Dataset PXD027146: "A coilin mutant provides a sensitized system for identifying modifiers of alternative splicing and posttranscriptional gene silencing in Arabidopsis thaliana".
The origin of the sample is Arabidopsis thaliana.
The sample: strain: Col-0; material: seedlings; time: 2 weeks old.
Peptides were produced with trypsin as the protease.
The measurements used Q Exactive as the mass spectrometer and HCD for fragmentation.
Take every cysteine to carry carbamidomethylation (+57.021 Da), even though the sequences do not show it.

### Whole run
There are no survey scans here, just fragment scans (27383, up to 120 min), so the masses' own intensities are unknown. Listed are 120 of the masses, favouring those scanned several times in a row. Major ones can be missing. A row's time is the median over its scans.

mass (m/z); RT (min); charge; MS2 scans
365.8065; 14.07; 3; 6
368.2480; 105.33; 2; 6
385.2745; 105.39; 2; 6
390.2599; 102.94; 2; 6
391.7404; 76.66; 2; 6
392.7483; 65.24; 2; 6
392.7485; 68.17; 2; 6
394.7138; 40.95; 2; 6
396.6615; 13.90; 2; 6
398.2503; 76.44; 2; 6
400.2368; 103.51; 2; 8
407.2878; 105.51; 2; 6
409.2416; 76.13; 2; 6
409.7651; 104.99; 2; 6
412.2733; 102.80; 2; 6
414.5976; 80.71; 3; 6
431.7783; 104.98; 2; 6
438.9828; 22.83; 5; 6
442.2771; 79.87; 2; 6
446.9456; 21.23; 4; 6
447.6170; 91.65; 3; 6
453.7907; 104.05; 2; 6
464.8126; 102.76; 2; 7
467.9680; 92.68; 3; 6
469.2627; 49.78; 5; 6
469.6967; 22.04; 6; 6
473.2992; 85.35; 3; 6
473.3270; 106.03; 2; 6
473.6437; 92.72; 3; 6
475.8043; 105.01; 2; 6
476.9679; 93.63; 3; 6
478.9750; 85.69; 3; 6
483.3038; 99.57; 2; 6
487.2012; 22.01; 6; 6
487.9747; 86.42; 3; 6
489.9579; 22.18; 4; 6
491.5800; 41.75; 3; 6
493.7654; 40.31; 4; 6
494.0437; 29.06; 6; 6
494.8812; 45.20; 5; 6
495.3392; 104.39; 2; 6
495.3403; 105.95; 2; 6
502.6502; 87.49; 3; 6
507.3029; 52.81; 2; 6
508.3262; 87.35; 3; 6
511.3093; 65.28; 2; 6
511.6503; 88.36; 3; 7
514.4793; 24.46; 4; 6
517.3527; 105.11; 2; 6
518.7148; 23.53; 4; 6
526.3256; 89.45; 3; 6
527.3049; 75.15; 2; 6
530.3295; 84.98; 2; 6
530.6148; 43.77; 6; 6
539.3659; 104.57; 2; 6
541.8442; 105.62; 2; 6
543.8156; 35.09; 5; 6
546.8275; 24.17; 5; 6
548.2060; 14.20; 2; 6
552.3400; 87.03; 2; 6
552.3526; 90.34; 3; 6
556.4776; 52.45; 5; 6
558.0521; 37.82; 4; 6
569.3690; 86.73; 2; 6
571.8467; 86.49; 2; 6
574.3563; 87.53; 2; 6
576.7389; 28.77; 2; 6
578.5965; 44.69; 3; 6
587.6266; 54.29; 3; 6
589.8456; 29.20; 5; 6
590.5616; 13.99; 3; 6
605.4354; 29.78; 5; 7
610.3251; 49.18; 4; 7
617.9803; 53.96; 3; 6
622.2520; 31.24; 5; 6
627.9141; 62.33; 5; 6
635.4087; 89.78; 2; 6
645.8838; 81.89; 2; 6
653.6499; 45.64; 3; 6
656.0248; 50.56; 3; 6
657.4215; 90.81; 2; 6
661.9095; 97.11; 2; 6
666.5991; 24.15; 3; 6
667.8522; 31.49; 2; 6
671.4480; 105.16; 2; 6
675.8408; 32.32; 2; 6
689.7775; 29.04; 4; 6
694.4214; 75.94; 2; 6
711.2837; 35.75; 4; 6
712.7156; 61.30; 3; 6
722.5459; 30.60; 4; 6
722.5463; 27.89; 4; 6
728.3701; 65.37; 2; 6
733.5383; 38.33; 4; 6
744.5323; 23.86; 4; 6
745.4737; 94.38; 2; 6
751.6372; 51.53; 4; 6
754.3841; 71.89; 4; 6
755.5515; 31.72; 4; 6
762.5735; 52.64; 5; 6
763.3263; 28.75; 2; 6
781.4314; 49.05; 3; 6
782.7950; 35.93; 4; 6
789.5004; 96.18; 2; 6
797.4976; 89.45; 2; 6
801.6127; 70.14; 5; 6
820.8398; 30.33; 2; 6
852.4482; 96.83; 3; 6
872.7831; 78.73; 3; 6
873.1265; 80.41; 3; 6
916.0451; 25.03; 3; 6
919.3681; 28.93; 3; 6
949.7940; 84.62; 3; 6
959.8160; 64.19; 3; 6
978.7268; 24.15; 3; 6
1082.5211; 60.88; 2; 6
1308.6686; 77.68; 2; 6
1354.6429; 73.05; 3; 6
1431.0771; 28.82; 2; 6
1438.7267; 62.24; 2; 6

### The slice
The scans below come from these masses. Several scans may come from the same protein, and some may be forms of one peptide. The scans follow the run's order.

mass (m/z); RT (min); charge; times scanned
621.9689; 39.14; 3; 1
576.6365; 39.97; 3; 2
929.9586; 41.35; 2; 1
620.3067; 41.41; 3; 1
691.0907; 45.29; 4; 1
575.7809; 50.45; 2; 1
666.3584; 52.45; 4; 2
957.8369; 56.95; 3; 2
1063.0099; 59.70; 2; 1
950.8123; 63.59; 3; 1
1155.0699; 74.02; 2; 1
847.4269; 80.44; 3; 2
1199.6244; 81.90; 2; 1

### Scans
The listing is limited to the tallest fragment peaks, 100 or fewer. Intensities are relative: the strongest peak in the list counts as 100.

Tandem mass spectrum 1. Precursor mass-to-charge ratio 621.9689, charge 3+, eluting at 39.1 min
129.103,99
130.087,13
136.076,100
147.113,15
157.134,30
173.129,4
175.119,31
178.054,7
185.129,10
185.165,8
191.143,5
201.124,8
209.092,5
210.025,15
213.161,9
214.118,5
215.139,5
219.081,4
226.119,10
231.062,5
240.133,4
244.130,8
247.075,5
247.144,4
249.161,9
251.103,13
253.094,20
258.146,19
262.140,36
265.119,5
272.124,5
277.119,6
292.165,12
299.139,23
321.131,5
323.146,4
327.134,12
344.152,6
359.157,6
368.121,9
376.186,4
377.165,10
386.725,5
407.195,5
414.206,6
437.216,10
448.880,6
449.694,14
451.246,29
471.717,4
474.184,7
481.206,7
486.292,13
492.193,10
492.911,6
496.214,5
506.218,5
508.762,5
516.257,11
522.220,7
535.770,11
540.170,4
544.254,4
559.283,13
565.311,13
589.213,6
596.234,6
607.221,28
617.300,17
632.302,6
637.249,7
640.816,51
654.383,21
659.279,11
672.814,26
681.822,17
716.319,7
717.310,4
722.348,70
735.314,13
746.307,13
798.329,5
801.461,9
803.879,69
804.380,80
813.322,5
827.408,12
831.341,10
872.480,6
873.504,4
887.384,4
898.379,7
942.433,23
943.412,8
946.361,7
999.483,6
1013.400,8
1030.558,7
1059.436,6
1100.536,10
Candidate: SGIYYYTDEQERIAR
Probability correct: 99%
Source protein: Peptide methionine sulfoxide reductase A4, chloroplastic (MSR4, P54150)
What each peak is: 136.076 is Y immonium; 175.119 is y1; 240.133 is b3-H2O; 258.146 is b3; 386.725 is y6^2; 451.246 is y7^2; 474.184 is internal-TDEQ; 508.762 is y8^2; 559.283 is y9^2; 632.302 is y10-NH3^2; 640.816 is y10^2; 722.348 is y11^2; 803.879 is y12^2; 804.380 is y12^2 M+1; 999.483 is y8-NH3; 1100.536 is y9-NH3

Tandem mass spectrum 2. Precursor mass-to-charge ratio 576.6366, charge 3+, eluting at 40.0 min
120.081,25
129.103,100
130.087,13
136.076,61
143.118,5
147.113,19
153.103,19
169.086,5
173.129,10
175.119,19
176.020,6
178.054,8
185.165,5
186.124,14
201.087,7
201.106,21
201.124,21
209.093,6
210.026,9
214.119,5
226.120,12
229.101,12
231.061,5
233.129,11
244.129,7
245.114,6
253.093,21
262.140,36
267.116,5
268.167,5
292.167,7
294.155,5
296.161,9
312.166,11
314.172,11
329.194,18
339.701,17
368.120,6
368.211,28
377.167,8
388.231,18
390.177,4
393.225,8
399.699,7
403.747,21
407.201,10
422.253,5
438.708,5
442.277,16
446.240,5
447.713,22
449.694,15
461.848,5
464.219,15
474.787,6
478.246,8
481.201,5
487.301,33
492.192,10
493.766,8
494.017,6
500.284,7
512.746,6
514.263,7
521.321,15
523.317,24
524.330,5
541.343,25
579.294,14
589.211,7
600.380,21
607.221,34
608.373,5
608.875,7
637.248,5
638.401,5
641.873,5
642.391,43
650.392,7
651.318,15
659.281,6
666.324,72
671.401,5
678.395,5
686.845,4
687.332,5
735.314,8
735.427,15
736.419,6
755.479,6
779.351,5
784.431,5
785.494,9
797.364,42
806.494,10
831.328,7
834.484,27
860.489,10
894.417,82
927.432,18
Candidate: [+42.0106]-ASIKVHGVPMSTATMR
Probability correct: 99%
Source protein: Glutathione S-transferase F8, chloroplastic (GSTF8, Q96266)
What each peak is: 175.119 is y1; 201.087 is b2; 294.155 is internal-VHG; 296.161 is b3-H2O; 314.172 is b3; 339.701 is b6^2; 368.211 is b7^2; 390.177 is y3-NH3; 393.225 is internal-VHGV; 422.253 is internal-KVHG; 438.708 is y8-H2O^2; 447.713 is y8^2; 478.246 is y4; 579.294 is y5; 666.324 is y6; 678.395 is b6; 779.351 is y7-H2O; 797.364 is y7; 806.494 is a8; 834.484 is b8; 894.417 is y8

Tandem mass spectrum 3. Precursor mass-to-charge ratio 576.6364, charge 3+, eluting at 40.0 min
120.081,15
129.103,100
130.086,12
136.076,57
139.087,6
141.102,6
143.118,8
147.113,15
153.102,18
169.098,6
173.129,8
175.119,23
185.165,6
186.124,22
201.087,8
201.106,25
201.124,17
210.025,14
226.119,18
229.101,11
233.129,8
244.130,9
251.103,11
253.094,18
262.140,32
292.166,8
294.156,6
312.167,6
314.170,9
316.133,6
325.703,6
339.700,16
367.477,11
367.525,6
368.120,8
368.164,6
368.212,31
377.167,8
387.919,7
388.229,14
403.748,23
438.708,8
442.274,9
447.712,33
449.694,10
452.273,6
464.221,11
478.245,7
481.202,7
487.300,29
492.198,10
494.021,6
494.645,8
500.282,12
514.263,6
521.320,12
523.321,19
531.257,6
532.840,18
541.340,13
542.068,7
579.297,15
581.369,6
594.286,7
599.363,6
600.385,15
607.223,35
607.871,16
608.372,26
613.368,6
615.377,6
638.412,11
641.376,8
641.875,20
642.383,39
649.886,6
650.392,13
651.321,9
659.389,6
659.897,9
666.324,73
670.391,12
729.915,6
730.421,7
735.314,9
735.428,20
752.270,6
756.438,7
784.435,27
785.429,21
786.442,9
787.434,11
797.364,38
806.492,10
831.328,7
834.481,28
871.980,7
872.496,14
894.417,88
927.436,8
Same precursor as scan 2 and at about the same time. Shared peaks include scan 2's b8, y1, y4, y5, y6, y7, y8 and y8^2.
Candidate: [+42.0106]-ASIKVHGVPMSTATMR
Probability correct: 99%
Source protein: Glutathione S-transferase F8, chloroplastic (GSTF8, Q96266)
What each peak is: 175.119 is y1; 201.087 is b2; 294.156 is internal-VHG; 314.170 is b3; 316.133 is internal-PMS; 339.700 is b6^2; 368.212 is b7^2; 438.708 is y8-H2O^2; 447.712 is y8^2; 478.245 is y4; 523.321 is b5-H2O; 541.340 is b5; 579.297 is y5; 594.286 is y11^2; 666.324 is y6; 797.364 is y7; 806.492 is a8; 834.481 is b8; 894.417 is y8

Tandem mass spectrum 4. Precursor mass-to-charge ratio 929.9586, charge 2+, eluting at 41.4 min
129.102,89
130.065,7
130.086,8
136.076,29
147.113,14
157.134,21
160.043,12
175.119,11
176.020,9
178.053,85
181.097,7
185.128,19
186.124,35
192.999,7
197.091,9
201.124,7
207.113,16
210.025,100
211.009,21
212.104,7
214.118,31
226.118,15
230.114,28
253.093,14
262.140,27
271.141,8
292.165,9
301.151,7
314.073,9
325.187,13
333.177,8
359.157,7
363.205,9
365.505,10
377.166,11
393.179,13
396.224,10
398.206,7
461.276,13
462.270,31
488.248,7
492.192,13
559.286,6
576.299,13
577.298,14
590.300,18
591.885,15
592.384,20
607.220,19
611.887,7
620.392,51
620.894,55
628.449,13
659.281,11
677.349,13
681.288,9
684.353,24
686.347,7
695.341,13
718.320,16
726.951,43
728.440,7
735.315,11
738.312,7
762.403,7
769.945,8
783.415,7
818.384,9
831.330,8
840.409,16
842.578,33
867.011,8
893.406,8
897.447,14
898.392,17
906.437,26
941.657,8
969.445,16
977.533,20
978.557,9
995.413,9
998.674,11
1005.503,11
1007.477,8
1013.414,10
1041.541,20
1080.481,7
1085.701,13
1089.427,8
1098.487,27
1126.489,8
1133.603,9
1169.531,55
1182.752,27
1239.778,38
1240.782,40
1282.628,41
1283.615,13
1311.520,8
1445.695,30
Candidate: AITQYLAEEYSEKGEK
Probability correct: 99%
Source protein: Glutathione S-transferase F8, chloroplastic (GSTF8, Q96266)
What each peak is: 129.102 is y1-H2O; 130.086 is y1-NH3; 136.076 is Y immonium; 147.113 is y1; 157.134 is a2; 185.128 is b2; 333.177 is y3; 396.224 is b4-H2O; 461.276 is y4; 559.286 is b5-H2O; 577.298 is b5; 677.349 is y6; 840.409 is y7; 969.445 is y8; 1080.481 is y9-H2O; 1098.487 is y9; 1169.531 is y10; 1282.628 is y11; 1445.695 is y12

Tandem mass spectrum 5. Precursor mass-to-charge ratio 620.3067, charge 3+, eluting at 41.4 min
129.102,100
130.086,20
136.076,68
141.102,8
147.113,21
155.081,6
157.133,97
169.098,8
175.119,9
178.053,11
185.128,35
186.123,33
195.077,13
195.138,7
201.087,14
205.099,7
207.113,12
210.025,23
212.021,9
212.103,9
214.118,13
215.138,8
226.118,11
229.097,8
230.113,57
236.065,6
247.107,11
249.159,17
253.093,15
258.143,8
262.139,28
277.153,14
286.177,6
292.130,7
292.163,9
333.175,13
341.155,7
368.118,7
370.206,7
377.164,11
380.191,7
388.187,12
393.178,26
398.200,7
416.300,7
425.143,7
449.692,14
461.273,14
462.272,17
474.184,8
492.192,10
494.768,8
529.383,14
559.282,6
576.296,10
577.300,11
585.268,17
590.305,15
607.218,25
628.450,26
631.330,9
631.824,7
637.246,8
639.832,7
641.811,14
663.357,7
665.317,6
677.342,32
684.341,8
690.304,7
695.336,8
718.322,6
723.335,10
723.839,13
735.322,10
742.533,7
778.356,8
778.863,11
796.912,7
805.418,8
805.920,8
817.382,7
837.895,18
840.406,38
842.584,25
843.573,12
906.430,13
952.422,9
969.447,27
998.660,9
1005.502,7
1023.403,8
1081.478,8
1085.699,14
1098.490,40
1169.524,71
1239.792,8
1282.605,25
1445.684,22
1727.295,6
The same neutral mass as scan 4, in a different charge state and at about the same time. The peaks in common include scan 4's y4, y6, y7, y8, y9, y10, y11 and y12.
Candidate: AITQYLAEEYSEKGEK
Probability correct: 99%
Source protein: Glutathione S-transferase F8, chloroplastic (GSTF8, Q96266)
What each peak is: 129.102 is y1-H2O; 130.086 is y1-NH3; 136.076 is Y immonium; 147.113 is y1; 157.133 is a2; 185.128 is b2; 186.123 is internal-KG; 201.087 is internal-AE; 212.103 is internal-TQ-H2O; 215.138 is internal-IT; 230.113 is internal-TQ; 249.159 is internal-YL-CO; 258.143 is y2-H2O; 277.153 is internal-YL; 286.177 is b3; 292.130 is internal-QY; 333.175 is y3; 393.178 is internal-TQY; 461.273 is y4; 559.282 is b5-H2O; 577.300 is b5; 585.268 is y10^2; 590.305 is y5; 641.811 is y11^2; 677.342 is y6; 723.335 is y12^2; 723.839 is y12^2 M+1; 778.356 is y13-H2O^2; 778.863 is y13-NH3^2; 837.895 is y14^2; 840.406 is y7; 952.422 is y8-NH3; 969.447 is y8; 1081.478 is y9-NH3; 1098.490 is y9; 1169.524 is y10; 1282.605 is y11; 1445.684 is y12

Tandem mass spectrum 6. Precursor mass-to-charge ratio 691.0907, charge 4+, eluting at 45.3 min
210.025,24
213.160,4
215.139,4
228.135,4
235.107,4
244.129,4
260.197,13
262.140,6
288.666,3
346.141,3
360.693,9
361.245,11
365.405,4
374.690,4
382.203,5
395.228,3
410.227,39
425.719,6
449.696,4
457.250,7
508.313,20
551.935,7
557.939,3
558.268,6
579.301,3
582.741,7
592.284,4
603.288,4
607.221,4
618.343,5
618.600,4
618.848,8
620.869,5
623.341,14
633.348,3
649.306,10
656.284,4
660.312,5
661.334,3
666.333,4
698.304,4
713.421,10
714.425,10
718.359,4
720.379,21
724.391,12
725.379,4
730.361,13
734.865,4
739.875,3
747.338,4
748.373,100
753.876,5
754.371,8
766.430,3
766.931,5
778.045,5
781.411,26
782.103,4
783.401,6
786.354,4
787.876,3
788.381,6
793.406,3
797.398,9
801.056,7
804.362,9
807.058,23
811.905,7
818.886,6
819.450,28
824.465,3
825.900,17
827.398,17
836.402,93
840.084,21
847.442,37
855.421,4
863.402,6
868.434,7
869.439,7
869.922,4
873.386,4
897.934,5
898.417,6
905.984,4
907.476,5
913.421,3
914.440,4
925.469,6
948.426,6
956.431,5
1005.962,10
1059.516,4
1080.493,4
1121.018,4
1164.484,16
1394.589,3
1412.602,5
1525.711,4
Candidate: unknown

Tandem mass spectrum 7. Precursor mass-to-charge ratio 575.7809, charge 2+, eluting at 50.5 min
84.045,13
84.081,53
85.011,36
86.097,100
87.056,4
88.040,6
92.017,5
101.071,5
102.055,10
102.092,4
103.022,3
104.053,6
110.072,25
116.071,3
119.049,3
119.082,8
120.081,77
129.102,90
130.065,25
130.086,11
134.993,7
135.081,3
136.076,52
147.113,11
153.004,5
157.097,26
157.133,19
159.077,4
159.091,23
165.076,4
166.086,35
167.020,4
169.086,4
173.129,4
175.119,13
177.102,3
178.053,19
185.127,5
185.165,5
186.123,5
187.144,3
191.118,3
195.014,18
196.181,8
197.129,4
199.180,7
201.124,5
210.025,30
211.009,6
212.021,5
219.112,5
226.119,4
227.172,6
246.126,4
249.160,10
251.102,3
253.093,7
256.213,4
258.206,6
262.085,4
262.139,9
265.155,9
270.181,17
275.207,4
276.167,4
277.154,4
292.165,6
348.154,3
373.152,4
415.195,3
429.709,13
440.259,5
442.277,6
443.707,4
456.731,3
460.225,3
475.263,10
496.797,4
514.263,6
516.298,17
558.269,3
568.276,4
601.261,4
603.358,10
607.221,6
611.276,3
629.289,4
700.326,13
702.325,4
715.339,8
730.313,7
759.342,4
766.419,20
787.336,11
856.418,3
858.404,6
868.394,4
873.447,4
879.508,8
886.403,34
Candidate: unassigned

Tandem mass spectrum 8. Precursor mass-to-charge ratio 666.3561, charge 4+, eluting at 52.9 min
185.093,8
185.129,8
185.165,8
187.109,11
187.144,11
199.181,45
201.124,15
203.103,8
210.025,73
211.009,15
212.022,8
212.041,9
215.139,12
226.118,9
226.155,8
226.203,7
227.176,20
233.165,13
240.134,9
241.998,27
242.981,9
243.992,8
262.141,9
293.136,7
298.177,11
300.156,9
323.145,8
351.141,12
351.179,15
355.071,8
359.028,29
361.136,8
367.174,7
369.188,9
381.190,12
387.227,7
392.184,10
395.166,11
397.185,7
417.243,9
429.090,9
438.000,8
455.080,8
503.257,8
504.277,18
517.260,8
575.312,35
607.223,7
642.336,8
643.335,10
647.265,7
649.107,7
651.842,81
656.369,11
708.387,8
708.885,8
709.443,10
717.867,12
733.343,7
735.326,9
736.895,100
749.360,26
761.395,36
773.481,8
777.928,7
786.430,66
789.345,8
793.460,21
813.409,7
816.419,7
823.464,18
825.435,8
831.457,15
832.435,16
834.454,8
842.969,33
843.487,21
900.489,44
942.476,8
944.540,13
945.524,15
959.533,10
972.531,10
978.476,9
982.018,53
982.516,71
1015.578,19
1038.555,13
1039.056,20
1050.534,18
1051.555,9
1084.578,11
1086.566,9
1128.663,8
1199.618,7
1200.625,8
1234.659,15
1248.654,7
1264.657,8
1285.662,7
Candidate: LLSSGELYDIVGIPTSKRTEEQAR
Probability correct: 90%
Source protein: Probable ribose-5-phosphate isomerase 3, chloroplastic (RPI3, Q9S726)
What each peak is: 199.181 is a2; 227.176 is b2; 300.156 is internal-GEL; 361.136 is internal-SSGE; 367.174 is y6^2; 392.184 is internal-LYD; 503.257 is y4; 643.335 is y11-NH3^2; 651.842 is y11^2; 708.387 is y12^2; 708.885 is y12^2 M+1; 733.343 is y6; 736.895 is y13^2; 777.928 is y14-NH3^2; 786.430 is y14^2; 834.454 is y15-NH3^2; 842.969 is y15^2; 900.489 is y16^2; 978.476 is b9; 982.018 is y17^2; 982.516 is y17^2 M+1; 1038.555 is y18^2; 1039.056 is y18^2 M+1; 1086.566 is y9-H2O; 1200.625 is b22-NH3^2; 1285.662 is y11-NH3
Probable co-eluting peptide: TTIAIDTILNQK, charge 2, m/z 665.88; its peaks: 203.103 is b2; 387.227 is b4; 831.457 is y7; 944.540 is y8; 1015.578 is y9; 1128.663 is y10

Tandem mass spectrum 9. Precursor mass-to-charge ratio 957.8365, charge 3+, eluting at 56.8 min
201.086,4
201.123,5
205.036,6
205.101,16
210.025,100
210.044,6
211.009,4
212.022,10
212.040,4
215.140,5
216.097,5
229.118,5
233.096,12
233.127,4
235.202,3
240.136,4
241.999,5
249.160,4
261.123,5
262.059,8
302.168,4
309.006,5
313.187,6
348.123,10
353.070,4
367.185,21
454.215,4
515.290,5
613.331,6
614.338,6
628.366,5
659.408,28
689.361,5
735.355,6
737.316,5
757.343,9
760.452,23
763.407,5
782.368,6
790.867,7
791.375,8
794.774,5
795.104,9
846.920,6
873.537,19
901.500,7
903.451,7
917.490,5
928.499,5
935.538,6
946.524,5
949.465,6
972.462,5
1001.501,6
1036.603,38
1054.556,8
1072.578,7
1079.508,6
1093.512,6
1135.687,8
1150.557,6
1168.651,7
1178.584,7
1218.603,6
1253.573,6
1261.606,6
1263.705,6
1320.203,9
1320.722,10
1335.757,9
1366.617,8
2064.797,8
Candidate: TMDSTSLTSEKLELAEVYLTPSKTVK
Probability correct: 90%
Source protein: Proteasome subunit alpha type-4-A (PAC1, O81148)
What each peak is: 205.101 is a2; 233.096 is b2; 313.187 is internal-PSK; 348.123 is b3; 659.408 is y6; 760.452 is y7; 873.537 is y8; 1036.603 is y9; 1168.651 is y21^2; 1320.203 is y24^2; 1335.757 is y12

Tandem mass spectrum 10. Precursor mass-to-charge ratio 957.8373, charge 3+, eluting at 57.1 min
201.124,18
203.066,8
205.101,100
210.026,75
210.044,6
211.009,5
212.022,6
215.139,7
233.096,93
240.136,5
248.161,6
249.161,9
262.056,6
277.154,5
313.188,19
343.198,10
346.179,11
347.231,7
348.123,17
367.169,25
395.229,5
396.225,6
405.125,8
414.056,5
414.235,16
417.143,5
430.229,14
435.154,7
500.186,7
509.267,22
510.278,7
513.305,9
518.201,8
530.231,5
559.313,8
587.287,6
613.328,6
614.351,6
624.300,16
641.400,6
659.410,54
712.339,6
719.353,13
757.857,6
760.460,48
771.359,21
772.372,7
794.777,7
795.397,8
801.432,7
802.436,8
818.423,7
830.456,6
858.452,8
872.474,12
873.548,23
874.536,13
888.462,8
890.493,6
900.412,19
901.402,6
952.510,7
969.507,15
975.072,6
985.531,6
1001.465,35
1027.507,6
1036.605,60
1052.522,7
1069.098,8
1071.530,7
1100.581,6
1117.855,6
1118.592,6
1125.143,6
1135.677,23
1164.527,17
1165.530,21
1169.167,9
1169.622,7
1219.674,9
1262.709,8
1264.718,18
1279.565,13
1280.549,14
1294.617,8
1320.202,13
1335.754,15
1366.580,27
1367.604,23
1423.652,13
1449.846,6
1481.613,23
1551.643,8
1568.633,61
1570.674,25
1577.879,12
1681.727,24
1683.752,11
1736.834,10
The same precursor as scan 9 and at about the same time. The peaks in common include scan 9's b2, b3, y6, y7, y8, y9, y12 and y24^2.
Candidate: TMDSTSLTSEKLELAEVYLTPSKTVK
Probability correct: 99%
Source protein: Proteasome subunit alpha type-4-A (PAC1, O81148)
What each peak is: 205.101 is a2; 233.096 is b2; 313.188 is internal-PSK; 347.231 is y3; 348.123 is b3; 414.235 is internal-TPSK; 417.143 is b4-H2O; 435.154 is b4; 513.305 is internal-PSKTV; 518.201 is b5-H2O; 641.400 is y6-H2O; 659.410 is y6; 712.339 is b13^2; 760.460 is y7; 795.397 is b15-H2O^2; 873.548 is y8; 1036.605 is y9; 1125.143 is y20^2; 1135.677 is y10; 1164.527 is b11-NH3; 1165.530 is b11-NH3 M+1; 1262.709 is y23^2; 1264.718 is y11; 1294.617 is b12; 1320.202 is y24^2; 1335.754 is y12; 1423.652 is b13; 1577.879 is y14; 1736.834 is b16
Probable co-eluting peptide: TMISDSDYTEFDNFTK, charge 2, m/z 957.41; its peaks: 248.161 is y2; 346.179 is b3; 395.229 is y3; 624.300 is y5; 900.412 is y7; 1001.465 is y8; 1366.580 is y11; 1481.613 is y12; 1568.633 is y13; 1681.727 is y14

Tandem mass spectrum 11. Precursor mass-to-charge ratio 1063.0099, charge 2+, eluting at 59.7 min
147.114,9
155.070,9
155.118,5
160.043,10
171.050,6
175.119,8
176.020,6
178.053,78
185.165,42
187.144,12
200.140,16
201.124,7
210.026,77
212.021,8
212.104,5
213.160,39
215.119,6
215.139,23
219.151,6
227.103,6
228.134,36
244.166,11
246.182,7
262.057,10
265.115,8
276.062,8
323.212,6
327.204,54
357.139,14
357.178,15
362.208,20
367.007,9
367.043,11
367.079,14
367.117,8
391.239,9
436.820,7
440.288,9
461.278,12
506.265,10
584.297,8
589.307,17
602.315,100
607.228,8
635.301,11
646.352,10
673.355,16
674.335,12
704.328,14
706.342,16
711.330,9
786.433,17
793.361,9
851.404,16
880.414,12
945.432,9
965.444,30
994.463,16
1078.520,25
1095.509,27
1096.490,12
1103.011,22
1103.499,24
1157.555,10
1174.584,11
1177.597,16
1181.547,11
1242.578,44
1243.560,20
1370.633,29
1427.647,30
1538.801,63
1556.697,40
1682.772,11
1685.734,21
Candidate: VLNLEEGGAFTNSSAEDMLK
Probability correct: 99%
Source protein: Peroxiredoxin-2E, chloroplastic (PRXIIE, Q949U7)
What each peak is: 147.114 is y1; 185.165 is a2; 213.160 is b2; 327.204 is b3; 357.178 is internal-NLE; 391.239 is y3; 440.288 is b4; 506.265 is y4; 635.301 is y5; 706.342 is y6; 880.414 is y8; 994.463 is y9; 1095.509 is y10; 1242.578 is y11; 1370.633 is y13; 1427.647 is y14; 1556.697 is y15; 1685.734 is y16
Probable co-eluting peptide: LVYTNDQGETVKGVCSNFLCDLAPGSDVK, charge 3, m/z 1062.84; its peaks: 246.182 is y2; 602.315 is y6; 673.355 is y7; 786.433 is y8; 1174.584 is y11

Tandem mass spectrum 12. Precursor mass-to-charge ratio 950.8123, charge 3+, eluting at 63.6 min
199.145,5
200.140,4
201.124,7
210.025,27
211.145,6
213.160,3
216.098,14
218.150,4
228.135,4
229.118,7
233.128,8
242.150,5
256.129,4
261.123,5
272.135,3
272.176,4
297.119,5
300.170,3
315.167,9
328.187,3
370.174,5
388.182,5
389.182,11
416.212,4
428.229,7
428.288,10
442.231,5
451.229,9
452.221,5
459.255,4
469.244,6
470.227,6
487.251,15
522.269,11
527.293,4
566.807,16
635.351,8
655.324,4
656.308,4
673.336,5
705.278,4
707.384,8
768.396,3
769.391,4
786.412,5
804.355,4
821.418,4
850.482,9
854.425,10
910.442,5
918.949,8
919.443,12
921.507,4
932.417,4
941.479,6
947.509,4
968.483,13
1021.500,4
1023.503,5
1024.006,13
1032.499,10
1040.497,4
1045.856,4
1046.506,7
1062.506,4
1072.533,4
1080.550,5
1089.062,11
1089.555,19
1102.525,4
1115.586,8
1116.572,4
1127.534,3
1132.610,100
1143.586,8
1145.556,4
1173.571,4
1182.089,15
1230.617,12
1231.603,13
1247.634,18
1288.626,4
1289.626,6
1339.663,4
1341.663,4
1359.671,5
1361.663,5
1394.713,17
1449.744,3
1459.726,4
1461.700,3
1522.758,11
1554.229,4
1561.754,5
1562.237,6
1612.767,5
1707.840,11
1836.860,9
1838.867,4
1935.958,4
Candidate: ATTNVWLQVEGQQFDPNASKLAFER as its M+1 isotope
Probability correct: 99%
Source protein: Glutathione S-transferase F8, chloroplastic (GSTF8, Q96266)
What each peak is: 200.140 is internal-QV-CO; 201.124 is internal-VE-CO; 216.098 is internal-TN; 228.135 is internal-QV; 229.118 is internal-VE; 242.150 is internal-LQ; 256.129 is b3-H2O; 272.176 is internal-WL-CO; 300.170 is internal-WL; 315.167 is internal-TNV; 370.174 is b4-H2O; 388.182 is b4; 416.212 is internal-TTNV; 428.229 is internal-WLQ; 451.229 is y3; 459.255 is a5; 469.244 is b5-H2O; 470.227 is b5-NH3; 487.251 is b5; 522.269 is y4; 527.293 is internal-VWLQ; 566.807 is y10^2; 635.351 is y5; 655.324 is b6-H2O; 656.308 is b6-NH3; 673.336 is b6; 768.396 is b7-H2O; 769.391 is b7-NH3; 786.412 is b7; 850.482 is y7; 854.425 is y15^2; 910.442 is y16-NH3^2; 918.949 is y16^2; 919.443 is y16^2 M+1; 921.507 is y8; 968.483 is y17^2; 1023.503 is y18-H2O^2; 1024.006 is y18-NH3^2; 1032.499 is y18^2; 1080.550 is y19-NH3^2; 1089.062 is y19^2; 1089.555 is y19^2 M+1; 1115.586 is y10-NH3; 1132.610 is y10; 1173.571 is y20-NH3^2; 1182.089 is y20^2; 1230.617 is y11-NH3; 1231.603 is y21^2; 1247.634 is y11; 1288.626 is y22^2; 1394.713 is y12; 1522.758 is y13; 1707.840 is y15; 1836.860 is y16; 1935.958 is y17

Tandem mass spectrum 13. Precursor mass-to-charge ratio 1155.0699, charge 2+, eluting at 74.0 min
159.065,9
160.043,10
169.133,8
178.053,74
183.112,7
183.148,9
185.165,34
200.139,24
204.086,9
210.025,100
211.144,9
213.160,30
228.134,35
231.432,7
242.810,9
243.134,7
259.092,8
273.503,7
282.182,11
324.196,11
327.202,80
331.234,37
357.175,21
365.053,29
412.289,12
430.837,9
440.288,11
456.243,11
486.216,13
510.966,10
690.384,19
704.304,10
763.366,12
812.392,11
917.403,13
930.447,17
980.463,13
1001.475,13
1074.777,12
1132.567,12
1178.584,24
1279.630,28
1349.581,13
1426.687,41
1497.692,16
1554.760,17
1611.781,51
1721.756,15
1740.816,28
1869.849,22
Relative to scan 11, this peptide measures about 184.12 Da heavier. The peaks in common include that scan's b2, b3 and b4. Moved by the same mass: scan 11's y1 to 331.234 (y3 here), y4 to 690.384 (y6 here), y9 to 1178.584 (y11 here), y10 to 1279.630 (y12 here), y11 to 1426.687 (y13 here).
Candidate: VLNLEEGGAFTNSSAEDMLKAL
Probability correct: 99%
Source protein: Peroxiredoxin-2E, chloroplastic (PRXIIE, Q949U7)
What each peak is: 185.165 is a2; 200.139 is internal-KA; 213.160 is b2; 228.134 is internal-LN; 243.134 is internal-LE; 259.092 is internal-EE; 327.202 is b3; 331.234 is y3; 357.175 is internal-NLE; 412.289 is a4; 440.288 is b4; 690.384 is y6; 1178.584 is y11; 1279.630 is y12; 1426.687 is y13; 1554.760 is y15; 1611.781 is y16; 1740.816 is y17; 1869.849 is y18

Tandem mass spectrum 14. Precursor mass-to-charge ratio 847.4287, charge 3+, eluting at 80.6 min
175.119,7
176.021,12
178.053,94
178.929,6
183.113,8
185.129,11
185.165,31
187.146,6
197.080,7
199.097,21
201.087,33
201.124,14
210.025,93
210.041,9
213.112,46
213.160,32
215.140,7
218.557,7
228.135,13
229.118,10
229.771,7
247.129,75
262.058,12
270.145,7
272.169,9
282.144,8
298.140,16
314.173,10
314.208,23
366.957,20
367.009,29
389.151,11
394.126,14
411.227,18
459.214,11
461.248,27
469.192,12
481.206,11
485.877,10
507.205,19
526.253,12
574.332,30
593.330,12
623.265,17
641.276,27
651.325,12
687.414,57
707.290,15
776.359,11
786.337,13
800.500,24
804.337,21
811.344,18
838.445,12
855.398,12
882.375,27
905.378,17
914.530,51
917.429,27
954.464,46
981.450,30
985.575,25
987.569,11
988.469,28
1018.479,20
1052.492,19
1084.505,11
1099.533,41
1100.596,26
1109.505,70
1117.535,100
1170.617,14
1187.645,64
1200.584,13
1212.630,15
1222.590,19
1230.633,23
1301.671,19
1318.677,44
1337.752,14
Candidate: IDDHVACAVAGIMSDANILINTAR
Probability correct: 99%
Source protein: Proteasome subunit alpha type-4-A (PAC1, O81148) (or a close relative)
What each peak is: 175.119 is y1; 201.124 is a2; 228.135 is internal-VAG; 229.118 is b2; 461.248 is y4; 481.206 is b4; 574.332 is y5; 651.325 is y12-NH3^2; 687.414 is y6; 800.500 is y7; 811.344 is b7; 882.375 is b8; 914.530 is y8; 981.450 is b9; 985.575 is y9; 1052.492 is b10; 1100.596 is y10; 1109.505 is b11; 1170.617 is y11-NH3; 1187.645 is y11; 1222.590 is b12; 1301.671 is y12-NH3; 1318.677 is y12

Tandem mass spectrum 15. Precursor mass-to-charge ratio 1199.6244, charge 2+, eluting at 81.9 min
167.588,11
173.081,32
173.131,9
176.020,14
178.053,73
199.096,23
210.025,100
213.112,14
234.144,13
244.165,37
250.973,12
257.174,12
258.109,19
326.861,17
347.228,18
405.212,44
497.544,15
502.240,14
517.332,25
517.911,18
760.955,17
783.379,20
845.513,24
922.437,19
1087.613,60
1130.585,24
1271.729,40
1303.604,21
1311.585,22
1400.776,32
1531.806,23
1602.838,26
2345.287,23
Candidate: LYQVEYAMEAIGNAGSAIGILSK
Probability correct: 90%
Source protein: Proteasome subunit alpha type-4-A (PAC1, O81148)
What each peak is: 234.144 is y2; 347.228 is y3; 405.212 is b3; 517.332 is y5; 845.513 is y9; 1087.613 is y12; 1271.729 is y14; 1400.776 is y15; 1531.806 is y16; 1602.838 is y17

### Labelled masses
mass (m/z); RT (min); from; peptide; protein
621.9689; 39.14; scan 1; SGIYYYTDEQERIAR; MSR4
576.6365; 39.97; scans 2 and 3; [+42.0106]-ASIKVHGVPMSTATMR; GSTF8
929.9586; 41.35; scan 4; AITQYLAEEYSEKGEK; GSTF8
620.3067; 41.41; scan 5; AITQYLAEEYSEKGEK; GSTF8
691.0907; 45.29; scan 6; unlabelled; -
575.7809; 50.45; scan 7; unlabelled; -
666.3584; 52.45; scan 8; LLSSGELYDIVGIPTSKRTEEQAR; RPI3
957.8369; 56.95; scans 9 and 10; TMDSTSLTSEKLELAEVYLTPSKTVK; PAC1
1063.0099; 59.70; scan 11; VLNLEEGGAFTNSSAEDMLK; PRXIIE
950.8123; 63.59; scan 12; ATTNVWLQVEGQQFDPNASKLAFER as its M+1 isotope; GSTF8
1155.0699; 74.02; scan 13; VLNLEEGGAFTNSSAEDMLKAL; PRXIIE
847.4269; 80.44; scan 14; IDDHVACAVAGIMSDANILINTAR; PAC1 (or a close relative)
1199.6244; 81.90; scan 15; LYQVEYAMEAIGNAGSAIGILSK; PAC1

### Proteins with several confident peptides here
- Scans 2, 3, 4, 5 and 12: 3 peptides of Glutathione S-transferase F8, chloroplastic (GSTF8, Q96266). These scans cover residues 50-65, 118-133 and 144-168 of its 263 residues.
- Scans 9, 10, 14 and 15: 3 peptides of Proteasome subunit alpha type-4-A (PAC1, O81148). These scans cover residues 18-40, 68-91 and 199-224 of its 250 residues. 1 of the peptides could also come from a close relative.
- Scans 11 and 13: 2 peptides of Peroxiredoxin-2E, chloroplastic (PRXIIE, Q949U7). These scans cover residues 213-234 of its 234 residues.